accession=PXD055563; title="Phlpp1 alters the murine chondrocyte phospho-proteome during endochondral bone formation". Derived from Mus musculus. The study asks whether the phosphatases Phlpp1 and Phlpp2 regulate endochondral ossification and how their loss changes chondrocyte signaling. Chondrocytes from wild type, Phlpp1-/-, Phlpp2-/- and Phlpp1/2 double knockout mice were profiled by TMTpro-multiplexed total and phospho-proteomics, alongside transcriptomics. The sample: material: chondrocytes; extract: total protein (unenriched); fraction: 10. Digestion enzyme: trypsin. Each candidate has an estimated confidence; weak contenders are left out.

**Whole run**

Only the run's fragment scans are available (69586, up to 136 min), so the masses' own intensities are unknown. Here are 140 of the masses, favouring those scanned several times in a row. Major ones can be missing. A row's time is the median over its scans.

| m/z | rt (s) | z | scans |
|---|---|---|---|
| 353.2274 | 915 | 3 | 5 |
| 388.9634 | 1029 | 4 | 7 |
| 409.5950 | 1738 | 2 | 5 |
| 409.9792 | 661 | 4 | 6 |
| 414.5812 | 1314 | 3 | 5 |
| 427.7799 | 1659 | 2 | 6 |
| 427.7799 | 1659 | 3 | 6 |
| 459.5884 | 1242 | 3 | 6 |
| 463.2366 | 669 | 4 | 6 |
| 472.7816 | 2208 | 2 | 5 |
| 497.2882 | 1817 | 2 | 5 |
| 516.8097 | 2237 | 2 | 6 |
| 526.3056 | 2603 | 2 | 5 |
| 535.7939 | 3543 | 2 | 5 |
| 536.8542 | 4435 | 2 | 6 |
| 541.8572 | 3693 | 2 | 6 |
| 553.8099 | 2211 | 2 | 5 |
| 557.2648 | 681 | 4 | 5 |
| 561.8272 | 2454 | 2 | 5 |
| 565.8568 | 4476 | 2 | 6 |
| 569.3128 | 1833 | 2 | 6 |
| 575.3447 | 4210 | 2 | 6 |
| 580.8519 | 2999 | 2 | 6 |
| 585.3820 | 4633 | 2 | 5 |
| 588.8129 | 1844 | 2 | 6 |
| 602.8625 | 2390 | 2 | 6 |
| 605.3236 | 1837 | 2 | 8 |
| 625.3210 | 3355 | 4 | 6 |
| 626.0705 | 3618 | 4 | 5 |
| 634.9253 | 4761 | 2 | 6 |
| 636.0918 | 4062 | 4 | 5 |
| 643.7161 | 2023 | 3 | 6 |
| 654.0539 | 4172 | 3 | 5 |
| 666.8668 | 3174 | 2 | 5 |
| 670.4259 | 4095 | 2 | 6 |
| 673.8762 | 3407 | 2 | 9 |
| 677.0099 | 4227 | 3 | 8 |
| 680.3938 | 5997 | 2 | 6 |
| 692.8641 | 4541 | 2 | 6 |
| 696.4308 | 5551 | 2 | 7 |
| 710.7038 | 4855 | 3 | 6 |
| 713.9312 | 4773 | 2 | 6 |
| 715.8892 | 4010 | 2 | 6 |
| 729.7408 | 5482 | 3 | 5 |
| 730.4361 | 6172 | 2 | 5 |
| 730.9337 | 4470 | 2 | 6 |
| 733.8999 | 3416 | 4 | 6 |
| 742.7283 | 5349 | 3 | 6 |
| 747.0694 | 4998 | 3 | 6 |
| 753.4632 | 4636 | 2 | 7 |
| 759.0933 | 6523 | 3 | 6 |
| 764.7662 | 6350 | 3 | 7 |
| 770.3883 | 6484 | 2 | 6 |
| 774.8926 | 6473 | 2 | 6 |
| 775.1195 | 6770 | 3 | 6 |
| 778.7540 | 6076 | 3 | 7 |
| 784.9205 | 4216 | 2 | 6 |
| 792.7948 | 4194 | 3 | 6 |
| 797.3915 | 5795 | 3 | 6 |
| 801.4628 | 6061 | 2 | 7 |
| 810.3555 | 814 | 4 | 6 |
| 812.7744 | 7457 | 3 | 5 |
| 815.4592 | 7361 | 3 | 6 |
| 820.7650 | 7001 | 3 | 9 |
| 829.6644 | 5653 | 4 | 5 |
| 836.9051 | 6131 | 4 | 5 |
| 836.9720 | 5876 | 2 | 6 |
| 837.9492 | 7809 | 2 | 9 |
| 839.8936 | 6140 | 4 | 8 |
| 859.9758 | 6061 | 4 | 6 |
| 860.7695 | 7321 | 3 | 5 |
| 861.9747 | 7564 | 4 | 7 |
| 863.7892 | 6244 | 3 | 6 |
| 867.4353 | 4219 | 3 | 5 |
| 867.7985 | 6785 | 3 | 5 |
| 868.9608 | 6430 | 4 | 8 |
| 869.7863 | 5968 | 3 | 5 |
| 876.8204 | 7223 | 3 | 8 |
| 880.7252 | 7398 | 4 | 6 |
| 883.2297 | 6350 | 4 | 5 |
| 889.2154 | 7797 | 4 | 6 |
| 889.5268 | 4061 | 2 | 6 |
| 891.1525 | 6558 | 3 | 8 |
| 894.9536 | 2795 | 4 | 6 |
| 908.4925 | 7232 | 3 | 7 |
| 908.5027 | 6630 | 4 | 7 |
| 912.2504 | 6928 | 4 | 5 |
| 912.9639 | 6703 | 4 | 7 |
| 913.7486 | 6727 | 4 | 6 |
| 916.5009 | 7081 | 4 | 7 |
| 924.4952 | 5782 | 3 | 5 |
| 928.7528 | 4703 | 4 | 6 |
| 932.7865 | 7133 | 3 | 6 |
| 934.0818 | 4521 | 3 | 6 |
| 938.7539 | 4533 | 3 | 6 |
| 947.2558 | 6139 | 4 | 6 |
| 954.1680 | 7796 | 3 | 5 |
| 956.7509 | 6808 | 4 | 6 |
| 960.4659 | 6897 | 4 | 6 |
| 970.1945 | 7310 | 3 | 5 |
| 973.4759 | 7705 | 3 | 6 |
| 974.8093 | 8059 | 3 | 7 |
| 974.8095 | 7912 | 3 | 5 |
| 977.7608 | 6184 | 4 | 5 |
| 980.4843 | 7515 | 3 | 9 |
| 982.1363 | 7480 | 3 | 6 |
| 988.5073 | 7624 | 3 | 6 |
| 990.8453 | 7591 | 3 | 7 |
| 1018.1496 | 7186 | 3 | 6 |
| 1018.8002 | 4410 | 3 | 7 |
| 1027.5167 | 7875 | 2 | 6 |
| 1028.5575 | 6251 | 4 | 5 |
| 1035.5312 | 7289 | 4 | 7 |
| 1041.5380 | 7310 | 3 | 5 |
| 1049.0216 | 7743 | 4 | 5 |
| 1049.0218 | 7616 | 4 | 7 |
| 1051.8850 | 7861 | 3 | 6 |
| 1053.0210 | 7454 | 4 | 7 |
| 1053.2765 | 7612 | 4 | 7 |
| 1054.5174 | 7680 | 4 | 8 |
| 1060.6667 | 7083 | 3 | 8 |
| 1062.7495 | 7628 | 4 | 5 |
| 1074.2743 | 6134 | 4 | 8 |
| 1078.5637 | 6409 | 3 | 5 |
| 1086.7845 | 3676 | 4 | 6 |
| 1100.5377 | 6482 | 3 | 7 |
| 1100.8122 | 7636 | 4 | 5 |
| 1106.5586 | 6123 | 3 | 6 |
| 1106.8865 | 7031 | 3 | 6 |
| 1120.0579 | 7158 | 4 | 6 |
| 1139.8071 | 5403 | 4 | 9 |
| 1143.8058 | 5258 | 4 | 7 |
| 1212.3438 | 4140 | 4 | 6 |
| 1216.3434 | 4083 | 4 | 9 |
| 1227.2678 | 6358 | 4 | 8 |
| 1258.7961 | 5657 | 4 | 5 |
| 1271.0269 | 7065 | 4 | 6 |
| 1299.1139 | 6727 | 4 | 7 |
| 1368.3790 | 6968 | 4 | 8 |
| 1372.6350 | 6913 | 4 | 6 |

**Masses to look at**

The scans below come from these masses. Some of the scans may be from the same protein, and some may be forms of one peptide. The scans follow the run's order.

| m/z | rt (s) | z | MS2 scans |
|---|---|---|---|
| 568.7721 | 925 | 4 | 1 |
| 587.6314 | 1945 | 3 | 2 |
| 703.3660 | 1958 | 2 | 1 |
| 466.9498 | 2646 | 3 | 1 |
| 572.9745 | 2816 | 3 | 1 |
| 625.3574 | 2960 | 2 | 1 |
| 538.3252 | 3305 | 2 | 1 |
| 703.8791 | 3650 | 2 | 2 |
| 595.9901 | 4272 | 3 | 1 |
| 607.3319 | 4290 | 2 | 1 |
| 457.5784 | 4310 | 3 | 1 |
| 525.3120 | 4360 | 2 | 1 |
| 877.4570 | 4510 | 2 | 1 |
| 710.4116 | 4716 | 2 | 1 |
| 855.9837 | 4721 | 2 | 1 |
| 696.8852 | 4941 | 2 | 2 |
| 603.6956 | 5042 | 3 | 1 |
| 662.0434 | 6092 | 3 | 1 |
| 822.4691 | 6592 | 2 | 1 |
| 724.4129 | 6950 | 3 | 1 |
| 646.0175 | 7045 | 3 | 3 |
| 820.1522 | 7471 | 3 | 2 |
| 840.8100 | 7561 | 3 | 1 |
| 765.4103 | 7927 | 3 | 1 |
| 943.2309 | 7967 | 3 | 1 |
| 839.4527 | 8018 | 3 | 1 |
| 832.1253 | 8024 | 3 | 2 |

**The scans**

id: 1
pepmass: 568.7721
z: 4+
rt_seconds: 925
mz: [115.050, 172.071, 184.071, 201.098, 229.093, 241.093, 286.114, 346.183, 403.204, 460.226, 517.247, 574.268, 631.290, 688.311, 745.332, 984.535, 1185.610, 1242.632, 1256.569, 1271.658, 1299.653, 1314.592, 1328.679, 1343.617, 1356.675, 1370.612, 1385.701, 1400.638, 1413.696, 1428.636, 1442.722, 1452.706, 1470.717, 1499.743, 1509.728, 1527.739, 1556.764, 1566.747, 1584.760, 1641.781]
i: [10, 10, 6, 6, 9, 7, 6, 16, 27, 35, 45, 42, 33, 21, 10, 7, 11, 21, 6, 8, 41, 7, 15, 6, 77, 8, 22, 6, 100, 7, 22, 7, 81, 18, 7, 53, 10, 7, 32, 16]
Ranked matches: no confident match

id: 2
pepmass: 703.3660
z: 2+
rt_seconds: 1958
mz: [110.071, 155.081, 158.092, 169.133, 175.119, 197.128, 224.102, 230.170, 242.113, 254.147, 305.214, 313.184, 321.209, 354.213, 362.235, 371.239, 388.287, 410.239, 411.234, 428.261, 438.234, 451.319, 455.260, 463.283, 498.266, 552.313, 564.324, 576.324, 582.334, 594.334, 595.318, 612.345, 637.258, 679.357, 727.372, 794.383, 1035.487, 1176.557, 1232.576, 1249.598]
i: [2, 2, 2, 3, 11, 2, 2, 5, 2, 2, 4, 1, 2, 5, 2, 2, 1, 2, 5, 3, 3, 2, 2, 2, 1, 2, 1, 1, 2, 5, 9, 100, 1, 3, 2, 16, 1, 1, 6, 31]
Ranked matches:
  [TMTpro]-GTSEDPSGPVR (prob. 99%)
Source protein: Rho guanine nucleotide exchange factor TIAM2 (Tiam2, Q6ZPF3)
Fragment matches:
y6 612.345
b5 794.383
y1 175.119
y6-17 595.318
y3-17 354.213
y4-17 411.234
y6-18 594.334
intact tag 305.214
b4 679.357
y4 428.261
PV-28 internal 169.133
PSGPV internal 438.234
GPV internal 254.147
y3 371.239
y7 727.372
PSG internal 242.113
b1 362.235
b2 463.283
y1-17 158.092
PSG-18 internal 224.102
PV internal 197.128
GP internal 155.081
b8 1035.487
y5-17 498.266

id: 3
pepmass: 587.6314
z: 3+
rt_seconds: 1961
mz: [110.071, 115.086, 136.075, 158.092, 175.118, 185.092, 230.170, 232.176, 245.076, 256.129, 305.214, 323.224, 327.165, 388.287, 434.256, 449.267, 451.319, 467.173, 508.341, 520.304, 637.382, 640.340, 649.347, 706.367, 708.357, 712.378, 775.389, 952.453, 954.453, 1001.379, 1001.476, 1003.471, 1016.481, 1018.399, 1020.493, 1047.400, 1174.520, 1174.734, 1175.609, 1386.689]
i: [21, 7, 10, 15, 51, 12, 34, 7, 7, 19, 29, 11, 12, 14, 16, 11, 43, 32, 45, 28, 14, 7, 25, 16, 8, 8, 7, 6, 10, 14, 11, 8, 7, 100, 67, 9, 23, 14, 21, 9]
Ranked matches:
  [TMTpro]-GSAEGSSDEEGK[TMTpro] (prob. 99%)
Source protein: Hepatoma-derived growth factor (Hdgf, P51859)
Fragment matches:
y2 508.341
y1 451.319
intact tag 305.214
b3 520.304
b4 649.347
b5 706.367
y3 637.382
b2 449.267
b6-18 775.389

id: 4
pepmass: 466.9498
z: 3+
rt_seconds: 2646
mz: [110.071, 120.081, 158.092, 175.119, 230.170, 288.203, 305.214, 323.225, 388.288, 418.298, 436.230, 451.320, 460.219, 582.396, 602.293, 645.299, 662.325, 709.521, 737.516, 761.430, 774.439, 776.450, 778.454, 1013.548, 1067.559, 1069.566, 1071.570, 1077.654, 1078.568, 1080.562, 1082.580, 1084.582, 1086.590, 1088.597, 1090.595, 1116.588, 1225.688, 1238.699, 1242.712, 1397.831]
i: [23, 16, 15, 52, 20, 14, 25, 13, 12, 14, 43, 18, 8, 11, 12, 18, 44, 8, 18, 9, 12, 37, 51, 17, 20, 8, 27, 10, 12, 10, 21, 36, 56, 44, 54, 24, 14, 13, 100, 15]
Ranked matches:
  [TMTpro]-K[TMTpro]PEGGFR (prob. 95%)
Source protein: Plasma membrane calcium-transporting ATPase 4 (Atp2b4, Q6Q477)
Fragment matches:
y1 175.119
y6 662.325
y4 436.230
intact tag 305.214
y6-17 645.299
b1 737.516
imm F 120.081
y1-17 158.092
b5 1077.654
a1 709.521

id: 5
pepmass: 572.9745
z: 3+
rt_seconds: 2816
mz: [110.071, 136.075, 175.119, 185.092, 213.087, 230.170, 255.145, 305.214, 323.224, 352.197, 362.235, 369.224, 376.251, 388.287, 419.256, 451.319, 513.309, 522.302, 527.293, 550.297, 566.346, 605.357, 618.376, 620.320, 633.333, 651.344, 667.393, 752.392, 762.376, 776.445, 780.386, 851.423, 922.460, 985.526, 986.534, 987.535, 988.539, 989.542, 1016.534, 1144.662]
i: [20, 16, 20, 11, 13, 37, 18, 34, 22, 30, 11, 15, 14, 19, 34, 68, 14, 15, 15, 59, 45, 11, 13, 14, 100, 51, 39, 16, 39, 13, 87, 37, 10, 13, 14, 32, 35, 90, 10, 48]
Ranked matches:
  [TMTpro]-GGMTEAAQTDK[TMTpro] (prob. 99%)
Source protein: BAG family molecular chaperone regulator 3 (Bag3, Q9JLV1)
Fragment matches:
b4-18 633.333
b5 780.386
y1 451.319
b3 550.297
b4 651.344
y2 566.346
b5-18 762.376
y3 667.393
b6 851.423
b2 419.256
intact tag 305.214
a5 752.392
a3 522.302
b1 362.235
b7 922.460

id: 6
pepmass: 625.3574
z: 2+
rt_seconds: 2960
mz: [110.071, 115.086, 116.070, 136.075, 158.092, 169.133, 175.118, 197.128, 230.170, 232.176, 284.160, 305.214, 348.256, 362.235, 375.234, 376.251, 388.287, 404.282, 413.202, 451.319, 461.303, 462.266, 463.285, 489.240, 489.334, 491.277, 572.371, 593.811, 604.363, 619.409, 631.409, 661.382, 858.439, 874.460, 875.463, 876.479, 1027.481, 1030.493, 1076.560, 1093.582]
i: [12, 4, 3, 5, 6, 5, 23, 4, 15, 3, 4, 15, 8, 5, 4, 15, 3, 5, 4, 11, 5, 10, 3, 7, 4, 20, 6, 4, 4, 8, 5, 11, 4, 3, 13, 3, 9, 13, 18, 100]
Ranked matches:
  [TMTpro]-APVSESLSR (prob. 99%)
Source protein: Zinc finger SWIM domain-containing protein 8 (Zswim8, Q3UHH1)
Fragment matches:
y1 175.118
b1 376.251
intact tag 305.214
y4 462.266
a1 348.256
y1-17 158.092
b3 572.371
PVSE internal 413.202
PVS internal 284.160
y3 375.234
y8 874.460

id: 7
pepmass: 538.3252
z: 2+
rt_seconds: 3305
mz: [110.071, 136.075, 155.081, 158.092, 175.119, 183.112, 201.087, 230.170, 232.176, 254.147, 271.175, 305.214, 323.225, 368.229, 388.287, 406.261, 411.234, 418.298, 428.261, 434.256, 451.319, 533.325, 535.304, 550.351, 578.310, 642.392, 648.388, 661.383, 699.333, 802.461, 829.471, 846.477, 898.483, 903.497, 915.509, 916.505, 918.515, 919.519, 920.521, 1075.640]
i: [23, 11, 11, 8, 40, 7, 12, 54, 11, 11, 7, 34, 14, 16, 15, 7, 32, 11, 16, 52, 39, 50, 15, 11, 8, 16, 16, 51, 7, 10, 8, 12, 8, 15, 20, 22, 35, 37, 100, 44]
Ranked matches:
  [TMTpro]-ETLPGVR (prob. 95%)
Source protein: Methionine synthase (Mtr, A6H5Y3)
Fragment matches:
b1 434.256
p 1075.640
y1 175.119
intact tag 305.214
y4-17 411.234
y6 642.392
y4 428.261
b3 648.388
b2 535.304
PGV internal 254.147
b5 802.461
y1-17 158.092
a1 406.261
y5^2 271.175

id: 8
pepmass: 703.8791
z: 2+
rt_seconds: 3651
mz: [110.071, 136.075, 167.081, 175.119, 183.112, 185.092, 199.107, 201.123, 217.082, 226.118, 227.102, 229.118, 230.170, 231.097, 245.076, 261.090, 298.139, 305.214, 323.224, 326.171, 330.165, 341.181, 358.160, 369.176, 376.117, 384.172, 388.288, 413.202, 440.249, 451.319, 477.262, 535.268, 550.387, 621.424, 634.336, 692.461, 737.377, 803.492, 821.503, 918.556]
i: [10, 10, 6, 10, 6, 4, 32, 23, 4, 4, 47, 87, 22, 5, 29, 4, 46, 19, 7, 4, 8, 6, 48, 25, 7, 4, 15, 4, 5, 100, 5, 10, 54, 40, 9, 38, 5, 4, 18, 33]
Ranked matches:
  IDEMPEAAVK[TMTpro] (prob. 99%)
Source protein: Hepatoma-derived growth factor (Hdgf, P51859)
Fragment matches:
y1 451.319
b2 229.118
y2 550.387
b3 358.160
PE internal 227.102
PEA internal 298.139
y3 621.424
y4 692.461
y6 918.556
PE-28 internal 199.107
DE internal 245.076
PEAA internal 369.176
a2 201.123
intact tag 305.214
y5 821.503
a3 330.165
DEM internal 376.117
y5-18 803.492
DE-28 internal 217.082
EM internal 261.090

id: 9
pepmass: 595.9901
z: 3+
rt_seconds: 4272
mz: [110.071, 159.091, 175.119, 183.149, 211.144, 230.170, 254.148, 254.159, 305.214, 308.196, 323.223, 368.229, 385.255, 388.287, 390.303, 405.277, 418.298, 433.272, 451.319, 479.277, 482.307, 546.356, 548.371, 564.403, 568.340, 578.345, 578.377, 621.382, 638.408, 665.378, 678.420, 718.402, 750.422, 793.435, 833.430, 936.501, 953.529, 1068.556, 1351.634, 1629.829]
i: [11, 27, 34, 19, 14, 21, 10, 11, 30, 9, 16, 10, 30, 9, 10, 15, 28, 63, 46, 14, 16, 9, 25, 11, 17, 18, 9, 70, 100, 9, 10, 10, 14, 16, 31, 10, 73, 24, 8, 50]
Ranked matches:
  [TMTpro]-IQGDDWEPRPLR (prob. 99%)
Source protein: BAG family molecular chaperone regulator 3 (Bag3, Q9JLV1)
Fragment matches:
y5 638.408
y7 953.529
y5-17 621.382
y1 175.119
b5 833.430
y3 385.255
intact tag 305.214
b1 418.298
imm W 159.091
y8 1068.556
PL-28 internal 183.149
PL internal 211.144
y6-17 750.422
PR internal 254.159
y7-17 936.501
b4 718.402
a1 390.303
y3-17 368.229
b2 546.356
y11-17 1351.634

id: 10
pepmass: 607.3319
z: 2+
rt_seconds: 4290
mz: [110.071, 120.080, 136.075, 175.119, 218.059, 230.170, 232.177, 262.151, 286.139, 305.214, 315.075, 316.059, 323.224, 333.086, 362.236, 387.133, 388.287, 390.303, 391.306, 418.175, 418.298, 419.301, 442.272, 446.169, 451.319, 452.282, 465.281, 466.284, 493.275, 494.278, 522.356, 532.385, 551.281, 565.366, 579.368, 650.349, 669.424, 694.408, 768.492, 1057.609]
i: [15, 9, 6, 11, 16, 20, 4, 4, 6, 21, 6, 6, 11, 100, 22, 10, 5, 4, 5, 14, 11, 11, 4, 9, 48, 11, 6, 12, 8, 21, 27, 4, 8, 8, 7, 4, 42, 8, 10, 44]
Ranked matches:
  C[Carbamidomethyl]GDLVFAK[TMTpro] (prob. 99%)
Source protein: Hepatoma-derived growth factor (Hdgf, P51859)
Fragment matches:
b3 333.086
y1 451.319
y3 669.424
y2 522.356
intact tag 305.214
b2 218.059
a4 418.175
y4 768.492
imm F 120.080
b4 446.169
GDL internal 286.139
b3-18 315.075

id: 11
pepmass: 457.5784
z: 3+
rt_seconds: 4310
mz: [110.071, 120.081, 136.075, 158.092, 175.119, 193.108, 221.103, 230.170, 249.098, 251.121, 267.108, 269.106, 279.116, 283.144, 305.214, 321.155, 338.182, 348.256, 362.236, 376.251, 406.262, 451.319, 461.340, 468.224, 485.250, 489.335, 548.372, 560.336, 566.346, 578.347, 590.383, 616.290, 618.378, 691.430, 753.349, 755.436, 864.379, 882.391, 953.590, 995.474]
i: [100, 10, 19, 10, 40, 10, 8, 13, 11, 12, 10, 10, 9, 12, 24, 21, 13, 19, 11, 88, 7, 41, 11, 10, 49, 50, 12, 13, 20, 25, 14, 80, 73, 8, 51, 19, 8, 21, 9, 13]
Ranked matches:
  [TMTpro]-AIEHMFYR (prob. 99%)
Source protein: WASH complex subunit 4 (Washc4, Q3UMB9)
Fragment matches:
imm H 110.071
b1 376.251
y4 616.290
b3 618.378
y5 753.349
b2 489.335
y3 485.250
y1 175.119
intact tag 305.214
y2-17 321.155
y6 882.391
imm Y 136.075
a1 348.256
b4 755.436
a3 590.383
y7 995.474
y2 338.182
MF-28 internal 251.121
a2 461.340
EH-18 internal 249.098
y3-17 468.224
imm F 120.081
EH internal 267.108
y1-17 158.092
HM internal 269.106
MF internal 279.116
y6-18 864.379

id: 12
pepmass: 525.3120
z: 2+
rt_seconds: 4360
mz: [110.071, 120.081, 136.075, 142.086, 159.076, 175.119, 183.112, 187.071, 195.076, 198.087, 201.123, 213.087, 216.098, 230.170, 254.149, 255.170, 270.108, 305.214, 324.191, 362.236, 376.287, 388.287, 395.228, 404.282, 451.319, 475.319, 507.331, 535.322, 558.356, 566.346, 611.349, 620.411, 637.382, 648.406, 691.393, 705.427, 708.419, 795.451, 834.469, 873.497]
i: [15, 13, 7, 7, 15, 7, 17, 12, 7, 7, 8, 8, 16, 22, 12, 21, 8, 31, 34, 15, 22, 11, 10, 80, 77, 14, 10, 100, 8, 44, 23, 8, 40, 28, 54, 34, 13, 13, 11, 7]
Ranked matches:
  [Acetyl]-VLSAADK[TMTpro] (prob. 99%)
Source protein: Hemoglobin subunit alpha (HBA, P01966, Bos taurus) (or a close relative), a common contaminant
Fragment matches:
y1 451.319
y4-17 691.393
y2 566.346
y3 637.382
b3-18 324.191
intact tag 305.214
b2 255.170
y4 708.419
y5 795.451
b4-18 395.228
b1 142.086

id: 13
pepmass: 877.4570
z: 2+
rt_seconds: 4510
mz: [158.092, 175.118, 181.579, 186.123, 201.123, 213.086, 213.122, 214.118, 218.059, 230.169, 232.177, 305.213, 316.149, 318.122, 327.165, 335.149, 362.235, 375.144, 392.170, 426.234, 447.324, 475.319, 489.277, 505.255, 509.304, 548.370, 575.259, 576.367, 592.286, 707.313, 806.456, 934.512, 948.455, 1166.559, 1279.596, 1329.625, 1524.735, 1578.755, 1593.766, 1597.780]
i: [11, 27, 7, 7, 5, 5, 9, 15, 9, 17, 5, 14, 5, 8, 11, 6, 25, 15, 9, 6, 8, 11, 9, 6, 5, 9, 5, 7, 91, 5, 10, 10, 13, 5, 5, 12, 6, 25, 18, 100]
Ranked matches:
  [TMTpro]-GITTEQLDSLGC[Carbamidomethyl]R (prob. 99%)
Source protein: Queuine tRNA-ribosyltransferase catalytic subunit 1 (Qtrt1, Q9JMA2)
Fragment matches:
y5 592.286
y1 175.118
b1 362.235
y3-17 375.144
intact tag 305.213
y8 948.455
y1-17 158.092
b2 475.319
b5 806.456
b6 934.512
GC[Carbamidomethyl] internal 218.059
y3 392.170
a3 548.370
a2 447.324
y2-17 318.122
b3 576.367
y2 335.149
y4 505.255
y11 1279.596
y6 707.313
SL internal 201.123
y5-17 575.259
LDS internal 316.149

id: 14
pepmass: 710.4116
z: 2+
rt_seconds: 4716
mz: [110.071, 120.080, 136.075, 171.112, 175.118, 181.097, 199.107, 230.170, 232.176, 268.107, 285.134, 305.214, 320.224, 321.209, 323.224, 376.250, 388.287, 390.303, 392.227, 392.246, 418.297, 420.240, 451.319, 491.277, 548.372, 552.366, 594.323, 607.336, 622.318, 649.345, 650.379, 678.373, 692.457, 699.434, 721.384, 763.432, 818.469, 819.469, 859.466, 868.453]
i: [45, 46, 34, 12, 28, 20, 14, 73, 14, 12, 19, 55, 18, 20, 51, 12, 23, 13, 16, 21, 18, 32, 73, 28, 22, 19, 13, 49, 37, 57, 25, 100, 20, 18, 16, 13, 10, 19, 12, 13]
Ranked matches:
  [TMTpro]-DAMVFTK[TMTpro] (prob. 98%)
Source protein: MORC family CW-type zinc finger protein 3 (Morc3, F7BJB9)
Fragment matches:
y1 451.319
intact tag 305.214
imm F 120.080
b3 622.318
b1 420.240
b2 491.277
a1 392.246
y2 552.366
y3 699.434
b4 721.384
b5 868.453
a3 594.323

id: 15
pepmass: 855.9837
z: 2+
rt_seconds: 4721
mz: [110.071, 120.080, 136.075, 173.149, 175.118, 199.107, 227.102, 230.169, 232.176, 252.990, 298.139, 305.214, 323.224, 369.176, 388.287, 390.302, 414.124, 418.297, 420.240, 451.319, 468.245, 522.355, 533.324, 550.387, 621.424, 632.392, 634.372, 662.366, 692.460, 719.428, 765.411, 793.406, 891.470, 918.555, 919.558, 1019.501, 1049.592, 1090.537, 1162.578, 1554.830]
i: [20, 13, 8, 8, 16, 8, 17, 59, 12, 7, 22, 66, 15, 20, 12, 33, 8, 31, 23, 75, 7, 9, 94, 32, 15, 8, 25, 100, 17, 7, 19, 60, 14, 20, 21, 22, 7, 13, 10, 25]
Against scan 8, this peptide measures about 304.21 Da heavier. Shared peaks include scan 8's y1, y2, y3, y4 and y6. Moved by the same mass: that scan's b2 to 533.324, b3 to 662.366.
Ranked matches:
  [TMTpro]-IDEMPEAAVK[TMTpro] (prob. 99%)
Source protein: Hepatoma-derived growth factor (Hdgf, P51859)
Fragment matches:
b3 662.366
b2 533.324
y1 451.319
intact tag 305.214
b4 793.406
a1 390.302
y2 550.387
b1 418.297
a3 634.372
PEA internal 298.139
b6 1019.501
y6 13C 919.558
y6 918.555
PEAA internal 369.176
a4 765.411
PE internal 227.102
y4 692.460
y3 621.424
b7 1090.537
PE-28 internal 199.107
y7 1049.592
PEAAV internal 468.245

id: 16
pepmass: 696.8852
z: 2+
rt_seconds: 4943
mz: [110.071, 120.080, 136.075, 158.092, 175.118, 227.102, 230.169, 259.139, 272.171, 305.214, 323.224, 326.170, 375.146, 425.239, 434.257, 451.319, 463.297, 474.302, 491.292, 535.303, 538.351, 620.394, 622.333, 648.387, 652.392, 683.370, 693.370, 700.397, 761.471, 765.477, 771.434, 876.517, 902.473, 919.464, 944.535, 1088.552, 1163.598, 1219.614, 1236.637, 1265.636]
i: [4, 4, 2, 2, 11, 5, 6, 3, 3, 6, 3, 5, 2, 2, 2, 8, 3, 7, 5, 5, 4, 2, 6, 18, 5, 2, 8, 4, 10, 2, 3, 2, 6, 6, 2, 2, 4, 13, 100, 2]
Ranked matches:
  [TMTpro]-WMAPEVVTR (prob. 99%)
Source protein: Serine/threonine-protein kinase PAK 1 (Pak1, O88643) (or a close relative)
Fragment matches:
y1 175.118
b3 693.370
y4 474.302
y8 902.473
b2 622.333
intact tag 305.214
b5 919.464
PEV internal 326.170
b1 491.292
y6 700.397
y7 771.434
y2-17 259.139
a1 463.297
PEVV internal 425.239
y6-17 683.370
y1-17 158.092

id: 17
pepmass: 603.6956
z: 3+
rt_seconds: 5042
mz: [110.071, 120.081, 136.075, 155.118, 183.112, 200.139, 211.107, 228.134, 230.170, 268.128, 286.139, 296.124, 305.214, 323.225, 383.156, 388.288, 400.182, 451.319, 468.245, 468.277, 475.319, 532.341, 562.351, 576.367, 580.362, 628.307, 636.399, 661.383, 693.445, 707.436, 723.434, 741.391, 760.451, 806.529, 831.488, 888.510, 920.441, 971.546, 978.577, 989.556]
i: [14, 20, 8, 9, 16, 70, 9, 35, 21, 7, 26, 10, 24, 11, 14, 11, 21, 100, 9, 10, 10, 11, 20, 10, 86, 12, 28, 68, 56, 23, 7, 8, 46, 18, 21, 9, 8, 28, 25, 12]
Ranked matches:
  [TMTpro]-GLGEVAGTIAGQK[TMTpro] (prob. 99%)
Source protein: N(6)-adenosine-methyltransferase catalytic subunit METTL3 (Mettl3, Q8C3P7)
Fragment matches:
y1 451.319
b4 661.383
b5 760.451
VAG internal 228.134
y3 636.399
b8-18 971.546
GEV internal 286.139
intact tag 305.214
y4 707.436
b6 831.488
y2-17 562.351
b8 989.556
b3 532.341
b2 475.319
b7 888.510
GEV-18 internal 268.128

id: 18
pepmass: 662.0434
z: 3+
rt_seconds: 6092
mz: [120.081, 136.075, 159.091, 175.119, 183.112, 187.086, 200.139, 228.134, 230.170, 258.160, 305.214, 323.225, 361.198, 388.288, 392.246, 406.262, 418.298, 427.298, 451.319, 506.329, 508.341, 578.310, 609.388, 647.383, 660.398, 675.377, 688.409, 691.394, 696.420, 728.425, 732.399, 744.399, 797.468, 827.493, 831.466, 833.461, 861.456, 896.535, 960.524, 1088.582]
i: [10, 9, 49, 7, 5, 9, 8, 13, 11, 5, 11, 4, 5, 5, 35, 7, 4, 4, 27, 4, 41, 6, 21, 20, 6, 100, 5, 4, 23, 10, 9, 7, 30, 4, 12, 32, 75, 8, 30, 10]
Ranked matches:
  [TMTpro]-SPWWVQVTSTGK[TMTpro] (prob. 99%)
Source protein: N-acyl-aliphatic-L-amino acid amidohydrolase (Acy1, A0A0R4J050)
Fragment matches:
b3 675.377
b4 861.456
imm W 159.091
y2 508.341
b1 392.246
a4 833.461
b5 960.524
y5 797.468
y1 451.319
y4 696.420
y3 609.388
a3 647.383
VQ internal 228.134
intact tag 305.214
b6 1088.582
y6 896.535
VQ-28 internal 200.139

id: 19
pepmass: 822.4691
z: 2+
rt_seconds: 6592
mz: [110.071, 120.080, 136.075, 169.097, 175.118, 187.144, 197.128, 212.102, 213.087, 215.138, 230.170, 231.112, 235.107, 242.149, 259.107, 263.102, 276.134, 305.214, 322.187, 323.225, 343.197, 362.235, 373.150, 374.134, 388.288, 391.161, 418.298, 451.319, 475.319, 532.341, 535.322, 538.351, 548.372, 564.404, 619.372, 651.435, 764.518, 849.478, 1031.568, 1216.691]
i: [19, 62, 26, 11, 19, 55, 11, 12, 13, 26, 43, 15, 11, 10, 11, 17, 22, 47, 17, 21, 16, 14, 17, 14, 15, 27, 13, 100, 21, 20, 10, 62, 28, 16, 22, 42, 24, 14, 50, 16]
Ranked matches: unassigned

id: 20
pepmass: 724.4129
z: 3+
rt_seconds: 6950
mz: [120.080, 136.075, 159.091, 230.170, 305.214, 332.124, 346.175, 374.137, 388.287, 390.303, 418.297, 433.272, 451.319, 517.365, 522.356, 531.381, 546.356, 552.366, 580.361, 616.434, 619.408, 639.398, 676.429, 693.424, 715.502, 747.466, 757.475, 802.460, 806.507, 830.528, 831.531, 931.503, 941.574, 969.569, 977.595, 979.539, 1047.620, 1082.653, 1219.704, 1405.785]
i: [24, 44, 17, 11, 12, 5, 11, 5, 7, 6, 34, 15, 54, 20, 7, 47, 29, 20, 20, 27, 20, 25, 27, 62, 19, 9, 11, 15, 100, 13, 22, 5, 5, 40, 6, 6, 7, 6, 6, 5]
Ranked matches:
  [TMTpro]-QLFLYLSAEYSTK[TMTpro] (prob. 99%)
Source protein: Signal peptidase complex subunit 3 (Spcs3, Q6ZWQ7) (or a close relative)
Fragment matches:
b4 806.507
b3 693.424
y1 451.319
imm Y 136.075
b5 969.569
b2 546.356
y3 639.398
imm F 120.080
y2 552.366
b1 433.272
y4 802.460
intact tag 305.214
b6 1082.653
y5 931.503
a5 941.574

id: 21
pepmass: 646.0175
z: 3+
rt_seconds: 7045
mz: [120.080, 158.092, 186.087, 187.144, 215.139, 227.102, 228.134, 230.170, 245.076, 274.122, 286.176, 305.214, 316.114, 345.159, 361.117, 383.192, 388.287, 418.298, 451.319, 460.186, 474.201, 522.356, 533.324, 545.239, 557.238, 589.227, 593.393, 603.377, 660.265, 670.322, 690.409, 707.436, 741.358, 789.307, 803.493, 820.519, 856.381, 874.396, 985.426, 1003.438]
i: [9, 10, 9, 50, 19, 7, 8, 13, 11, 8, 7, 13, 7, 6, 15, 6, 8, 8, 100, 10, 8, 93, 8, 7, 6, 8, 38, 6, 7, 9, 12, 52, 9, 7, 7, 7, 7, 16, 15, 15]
Ranked matches:
  TIAEC[Carbamidomethyl]LADELINAAK[TMTpro] (prob. 99%)
Source protein: Small ribosomal subunit protein uS7 (Rps5, P97461)
Fragment matches:
y1 451.319
y2 522.356
y4 707.436
a2 187.144
y3 593.393
b2 215.139
b8 874.396
b9 1003.438
AEC[Carbamidomethyl] internal 361.117
b9-18 985.426
intact tag 305.214
y4-17 690.409
DE internal 245.076
NA-28 internal 158.092
C[Carbamidomethyl]LAD internal 460.186
b6-18 670.322
b7-18 741.358
NA internal 186.087
IAEC[Carbamidomethyl] internal 474.201
C[Carbamidomethyl]L internal 274.122
IN internal 228.134
b8-18 856.381
ADE internal 316.114
b3 286.176
y5 820.519
y5-17 803.493
b5-18 557.238
C[Carbamidomethyl]LA internal 345.159

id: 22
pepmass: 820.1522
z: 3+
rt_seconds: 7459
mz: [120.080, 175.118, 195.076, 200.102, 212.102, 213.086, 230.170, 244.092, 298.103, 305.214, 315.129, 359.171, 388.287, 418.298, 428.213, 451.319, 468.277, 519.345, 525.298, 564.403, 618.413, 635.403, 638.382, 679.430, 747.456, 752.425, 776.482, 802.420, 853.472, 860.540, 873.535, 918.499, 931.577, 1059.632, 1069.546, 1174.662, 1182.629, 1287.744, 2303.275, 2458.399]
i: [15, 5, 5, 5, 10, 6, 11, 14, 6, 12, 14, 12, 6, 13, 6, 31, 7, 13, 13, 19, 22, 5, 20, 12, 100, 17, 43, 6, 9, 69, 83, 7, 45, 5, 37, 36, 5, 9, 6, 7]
Ranked matches:
  [TMTpro]-LTVELAQDLLANPPDLK[TMTpro] (prob. 99%)
Source protein: Zinc finger SWIM domain-containing protein 8 (Zswim8, Q3UHH1)
Fragment matches:
b4 747.456
y5 873.535
b5 860.540
b6 931.577
y4 776.482
b8 1174.662
y1 451.319
b3 618.413
y2 564.403
QD internal 244.092
AQD internal 315.129
b1 418.298
b2 519.345
y3 679.430
intact tag 305.214
NP internal 212.102
b9 1287.744
LAQD internal 428.213
PD internal 213.086
b7 1059.632
AQ internal 200.102

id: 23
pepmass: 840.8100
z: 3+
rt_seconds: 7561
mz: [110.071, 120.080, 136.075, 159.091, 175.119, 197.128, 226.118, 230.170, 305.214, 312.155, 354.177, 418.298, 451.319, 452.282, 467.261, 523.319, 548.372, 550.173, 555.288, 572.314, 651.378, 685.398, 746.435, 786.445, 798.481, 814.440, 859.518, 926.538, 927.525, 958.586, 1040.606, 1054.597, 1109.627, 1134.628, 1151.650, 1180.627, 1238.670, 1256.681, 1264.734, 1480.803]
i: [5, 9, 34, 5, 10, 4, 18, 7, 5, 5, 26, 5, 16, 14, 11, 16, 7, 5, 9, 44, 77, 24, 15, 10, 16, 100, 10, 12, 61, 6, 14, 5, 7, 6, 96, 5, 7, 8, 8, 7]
Ranked matches:
  [TMTpro]-FAQYLISELPQQILPTAQR (prob. 99%)
Source protein: Zinc finger SWIM domain-containing protein 8 (Zswim8, Q3UHH1)
Fragment matches:
b4 814.440
y10 1151.650
b3 651.378
b5 927.525
y5 572.314
imm Y 136.075
PQQ internal 354.177
y6 685.398
PQ internal 226.118
y7 798.481
b2 523.319
b1 452.282
b6 1040.606
y8 926.538
LPQQ internal 467.261
y1 175.119
a4 786.445
y5-17 555.288
imm F 120.080
y11 1264.734
b8 1256.681
y13 1480.803
b7-18 1109.627
b8-18 1238.670
y10-17 1134.628
y9 1054.597
intact tag 305.214

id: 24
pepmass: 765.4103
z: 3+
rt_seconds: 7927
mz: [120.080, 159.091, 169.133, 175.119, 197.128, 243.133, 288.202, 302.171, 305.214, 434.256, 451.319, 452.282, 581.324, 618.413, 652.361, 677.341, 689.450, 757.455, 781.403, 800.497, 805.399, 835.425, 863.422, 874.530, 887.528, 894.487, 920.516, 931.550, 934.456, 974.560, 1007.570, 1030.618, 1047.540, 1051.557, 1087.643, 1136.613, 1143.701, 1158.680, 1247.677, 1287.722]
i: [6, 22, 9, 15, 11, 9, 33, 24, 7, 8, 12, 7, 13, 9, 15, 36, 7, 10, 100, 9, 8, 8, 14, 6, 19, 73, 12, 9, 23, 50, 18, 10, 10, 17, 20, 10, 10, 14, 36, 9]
Ranked matches:
  [TMTpro]-EENWALPVMYAVALDLR (prob. 99%)
Source protein: PCI domain-containing protein 2 (Pcid2, Q8BFV2)
Fragment matches:
b3 677.341
y11 1247.677
y2 288.202
b5 934.456
imm W 159.091
y9 1051.557
y1 175.119
b4 863.422
y8 920.516
b6 1047.540
y7 757.455
b1 434.256
a4 835.425
intact tag 305.214
Likely interfering peptide: [TMTpro]-FEAEILEAISSNSVVIIR [z=3] - b2 581.324, b3 652.361, b4 781.403, y7 800.497, y8 887.528, b5 894.487, y9 974.560, b6 1007.570, y10 1087.643, b7 1136.613, y11 1158.680, y12 1287.722

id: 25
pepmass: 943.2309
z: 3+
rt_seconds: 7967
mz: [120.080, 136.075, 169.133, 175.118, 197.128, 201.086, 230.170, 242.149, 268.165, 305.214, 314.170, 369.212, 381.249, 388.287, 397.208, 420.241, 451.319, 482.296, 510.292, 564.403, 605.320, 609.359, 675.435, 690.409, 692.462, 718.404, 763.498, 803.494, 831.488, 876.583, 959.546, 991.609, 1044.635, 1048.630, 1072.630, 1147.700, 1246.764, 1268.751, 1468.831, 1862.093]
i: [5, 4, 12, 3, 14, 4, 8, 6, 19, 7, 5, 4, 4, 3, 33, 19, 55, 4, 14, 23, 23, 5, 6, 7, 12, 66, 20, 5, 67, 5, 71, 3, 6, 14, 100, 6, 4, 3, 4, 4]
Ranked matches:
  [TMTpro]-N[Deamidated]GQLIQLPVAEIVVGDIAQIK[TMTpro] (prob. 99%)
Source protein: Plasma membrane calcium-transporting ATPase 4 (Atp2b4, Q6Q477)
Fragment matches:
b7 1072.630
b6 959.546
b5 831.488
b4 718.404
y1 451.319
PVAE internal 397.208
y2 564.403
b3 605.320
y4 763.498
PVA internal 268.165
b1 420.241
PVAEI internal 510.292
y7 1048.630
PV internal 197.128
PV-28 internal 169.133
y3 692.462
intact tag 305.214
a4 690.409
QL internal 242.149
y8 1147.700
y3-17 675.435
a7 1044.635
y5 876.583
AEI internal 314.170
PVAEIV internal 609.359
a5 803.494
b11 1468.831
AE internal 201.086
y9 1246.764
LPVA internal 381.249
y6 991.609
b9 1268.751

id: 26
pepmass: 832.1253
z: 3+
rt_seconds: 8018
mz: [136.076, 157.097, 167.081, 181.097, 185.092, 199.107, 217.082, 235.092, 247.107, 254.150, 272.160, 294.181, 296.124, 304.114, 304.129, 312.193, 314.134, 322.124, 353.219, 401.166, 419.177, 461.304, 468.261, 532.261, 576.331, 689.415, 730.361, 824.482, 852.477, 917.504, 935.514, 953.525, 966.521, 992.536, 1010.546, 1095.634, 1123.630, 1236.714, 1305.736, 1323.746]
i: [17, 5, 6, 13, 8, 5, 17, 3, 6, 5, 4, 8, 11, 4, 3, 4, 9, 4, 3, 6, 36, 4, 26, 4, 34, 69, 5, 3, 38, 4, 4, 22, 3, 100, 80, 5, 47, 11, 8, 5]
Ranked matches:
  [TMTpro]-GVDIYTGLLSALASVPTLPSES (prob. 99%)
Source protein: N-acyl-aliphatic-L-amino acid amidohydrolase (Acy1, A0A0R4J050)
Fragment matches:
b7-18 992.536
b7 1010.546
b4 689.415
b8 1123.630
b5 852.477
y4 419.177
b3 576.331
b6 953.525
imm Y 136.076
y2-18 217.082
PT-18 internal 181.097
PSE-18 internal 296.124
b9 1236.714
PSE internal 314.134
b10-18 1305.736
PTL-18 internal 294.181
PS internal 185.092
PS-18 internal 167.081
y4-18 401.166
y7 730.361
TGL-18 internal 254.150
b10 1323.746
PS-28 internal 157.097
a8 1095.634
PT internal 199.107
TGL internal 272.160
y3 322.124
y3-18 304.114
b6-18 935.514
PTL internal 312.193
y5 532.261
b2 461.304
a5 824.482
y2 235.092

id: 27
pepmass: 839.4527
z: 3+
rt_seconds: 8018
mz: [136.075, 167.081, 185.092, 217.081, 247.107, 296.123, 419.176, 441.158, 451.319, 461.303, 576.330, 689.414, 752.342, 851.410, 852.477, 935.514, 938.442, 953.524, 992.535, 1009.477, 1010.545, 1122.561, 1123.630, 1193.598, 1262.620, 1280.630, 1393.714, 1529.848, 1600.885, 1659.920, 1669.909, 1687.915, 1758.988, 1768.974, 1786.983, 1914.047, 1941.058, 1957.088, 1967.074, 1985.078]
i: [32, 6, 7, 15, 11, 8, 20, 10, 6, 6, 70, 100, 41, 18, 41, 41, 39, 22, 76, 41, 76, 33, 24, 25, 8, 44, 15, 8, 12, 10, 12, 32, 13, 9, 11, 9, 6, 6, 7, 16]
Relative to scan 26, the neutral mass is about 21.98 Da heavier. Recurring here: that scan's b2, b3, b4, b5, b6, b7 and b8. Shifted by that mass: scan 26's y4 to 441.158, y7 to 752.342.
Ranked matches:
  [TMTpro]-GVDIYTGLLSALASVPTLPSES and a sodium ion in place of a proton (+21.982 Da), position not fixed by the fragments (prob. 90%)
Source protein: N-acyl-aliphatic-L-amino acid amidohydrolase (Acy1, A0A0R4J050)
Fragment matches:
b4 689.414
b7-18 992.535
b7 1010.545
b3 576.330
y13 1280.630
b5 852.477
y10 1009.477
b6-18 935.514
y7 752.342
y9 938.442
y11 1122.561
imm Y 136.075
y12 1193.598
b8 1123.630
b6 953.524
y8 851.410
y14 1393.714
y4 441.158
y13-18 1262.620
PS internal 185.092
b2 461.303
PS-18 internal 167.081

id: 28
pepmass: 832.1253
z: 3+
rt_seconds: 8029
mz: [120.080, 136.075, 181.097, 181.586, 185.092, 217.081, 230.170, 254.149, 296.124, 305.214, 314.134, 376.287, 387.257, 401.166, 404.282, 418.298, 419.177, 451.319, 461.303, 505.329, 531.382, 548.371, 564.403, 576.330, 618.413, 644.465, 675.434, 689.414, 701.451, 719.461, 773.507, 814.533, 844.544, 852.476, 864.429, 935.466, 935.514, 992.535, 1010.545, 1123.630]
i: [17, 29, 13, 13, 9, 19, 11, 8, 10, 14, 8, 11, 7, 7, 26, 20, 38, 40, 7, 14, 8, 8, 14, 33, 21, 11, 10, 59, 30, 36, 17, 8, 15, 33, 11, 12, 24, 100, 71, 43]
The same precursor as scan 26 and at about the same time. The peaks in common include that scan's b2, b3, b4, b5, b7, b8 and y4.
Ranked matches:
  [TMTpro]-GVDIYTGLLSALASVPTLPSES (prob. 90%)
Source protein: N-acyl-aliphatic-L-amino acid amidohydrolase (Acy1, A0A0R4J050)
Fragment matches:
b7-18 992.535
b7 1010.545
b4 689.414
b8 1123.630
y4 419.177
b3 576.330
b5 852.476
imm Y 136.075
b6-18 935.514
y2-18 217.081
intact tag 305.214
PSE-18 internal 296.124
PS internal 185.092
PSE internal 314.134
y4-18 401.166
b2 461.303
Likely interfering peptide: [TMTpro]-LLLEAMDELEVAFNNTNVR [z=3] - b2 531.382, b3 644.465, b4 773.507, b5 844.544, y7 864.429, y8 935.466

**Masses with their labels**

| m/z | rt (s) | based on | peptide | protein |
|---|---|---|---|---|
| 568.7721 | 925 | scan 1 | unknown | - |
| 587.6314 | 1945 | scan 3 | [TMTpro]-GSAEGSSDEEGK[TMTpro] | Hdgf |
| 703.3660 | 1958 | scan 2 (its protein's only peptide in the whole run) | [TMTpro]-GTSEDPSGPVR | Tiam2 (rests on one peptide) |
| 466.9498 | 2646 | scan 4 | [TMTpro]-K[TMTpro]PEGGFR | Atp2b4 |
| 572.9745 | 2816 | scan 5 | [TMTpro]-GGMTEAAQTDK[TMTpro] | Bag3 |
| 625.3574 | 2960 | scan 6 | [TMTpro]-APVSESLSR | Zswim8 |
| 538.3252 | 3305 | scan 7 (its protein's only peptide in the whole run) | [TMTpro]-ETLPGVR | Mtr (rests on one peptide) |
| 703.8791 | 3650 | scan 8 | IDEMPEAAVK[TMTpro] | Hdgf |
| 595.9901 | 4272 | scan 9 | [TMTpro]-IQGDDWEPRPLR | Bag3 |
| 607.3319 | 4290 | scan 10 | C[Carbamidomethyl]GDLVFAK[TMTpro] | Hdgf |
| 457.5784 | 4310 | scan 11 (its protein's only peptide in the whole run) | [TMTpro]-AIEHMFYR | Washc4 (rests on one peptide) |
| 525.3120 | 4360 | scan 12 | [Acetyl]-VLSAADK[TMTpro] | HBA of Bos taurus (or a close relative), a contaminant |
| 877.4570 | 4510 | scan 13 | [TMTpro]-GITTEQLDSLGC[Carbamidomethyl]R | Qtrt1 |
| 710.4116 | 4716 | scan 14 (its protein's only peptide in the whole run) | [TMTpro]-DAMVFTK[TMTpro] | Morc3 (rests on one peptide) |
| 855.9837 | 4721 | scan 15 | [TMTpro]-IDEMPEAAVK[TMTpro] | Hdgf |
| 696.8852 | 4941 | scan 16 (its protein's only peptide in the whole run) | [TMTpro]-WMAPEVVTR | Pak1 (or a close relative) (rests on one peptide) |
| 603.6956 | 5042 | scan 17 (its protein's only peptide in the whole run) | [TMTpro]-GLGEVAGTIAGQK[TMTpro] | Mettl3 (rests on one peptide) |
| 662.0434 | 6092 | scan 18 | [TMTpro]-SPWWVQVTSTGK[TMTpro] | Acy1 |
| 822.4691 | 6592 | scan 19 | unknown | - |
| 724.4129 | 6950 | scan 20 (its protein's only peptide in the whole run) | [TMTpro]-QLFLYLSAEYSTK[TMTpro] | Spcs3 (or a close relative) (rests on one peptide) |
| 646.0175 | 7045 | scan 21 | TIAEC[Carbamidomethyl]LADELINAAK[TMTpro] | Rps5 |
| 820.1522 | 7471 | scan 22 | [TMTpro]-LTVELAQDLLANPPDLK[TMTpro] | Zswim8 |
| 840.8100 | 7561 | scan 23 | [TMTpro]-FAQYLISELPQQILPTAQR | Zswim8 |
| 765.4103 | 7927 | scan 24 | [TMTpro]-EENWALPVMYAVALDLR | Pcid2 |
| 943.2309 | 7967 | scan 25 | [TMTpro]-N[Deamidated]GQLIQLPVAEIVVGDIAQIK[TMTpro] | Atp2b4 |
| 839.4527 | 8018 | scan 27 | [TMTpro]-GVDIYTGLLSALASVPTLPSES with a sodium ion in place of a proton (+21.982 Da) (unlocalised) | Acy1 |
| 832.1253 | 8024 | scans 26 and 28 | [TMTpro]-GVDIYTGLLSALASVPTLPSES | Acy1 |

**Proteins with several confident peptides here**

- Scans 3, 8, 10 and 15: 3 peptides of Hepatoma-derived growth factor (Hdgf, P51859). These scans cover residues 12-19, 30-39 and 127-138 of its 237 residues.
- Scans 4 and 25: 2 peptides of Plasma membrane calcium-transporting ATPase 4 (Atp2b4, Q6Q477). These scans cover residues 195-215 and 582-588 of its 1205 residues.
- Scans 5 and 9: 2 peptides of BAG family molecular chaperone regulator 3 (Bag3, Q9JLV1). These scans cover residues 142-152 and 256-267 of its 577 residues.
- Scans 6, 22 and 23: 3 peptides of Zinc finger SWIM domain-containing protein 8 (Zswim8, Q3UHH1). These scans cover residues 218-226, 235-253 and 789-805 of its 1832 residues.
- Scans 18, 26, 27 and 28: 2 peptides of N-acyl-aliphatic-L-amino acid amidohydrolase (Acy1, A0A0R4J050). These scans cover residues 192-203 and 387-408 of its 408 residues.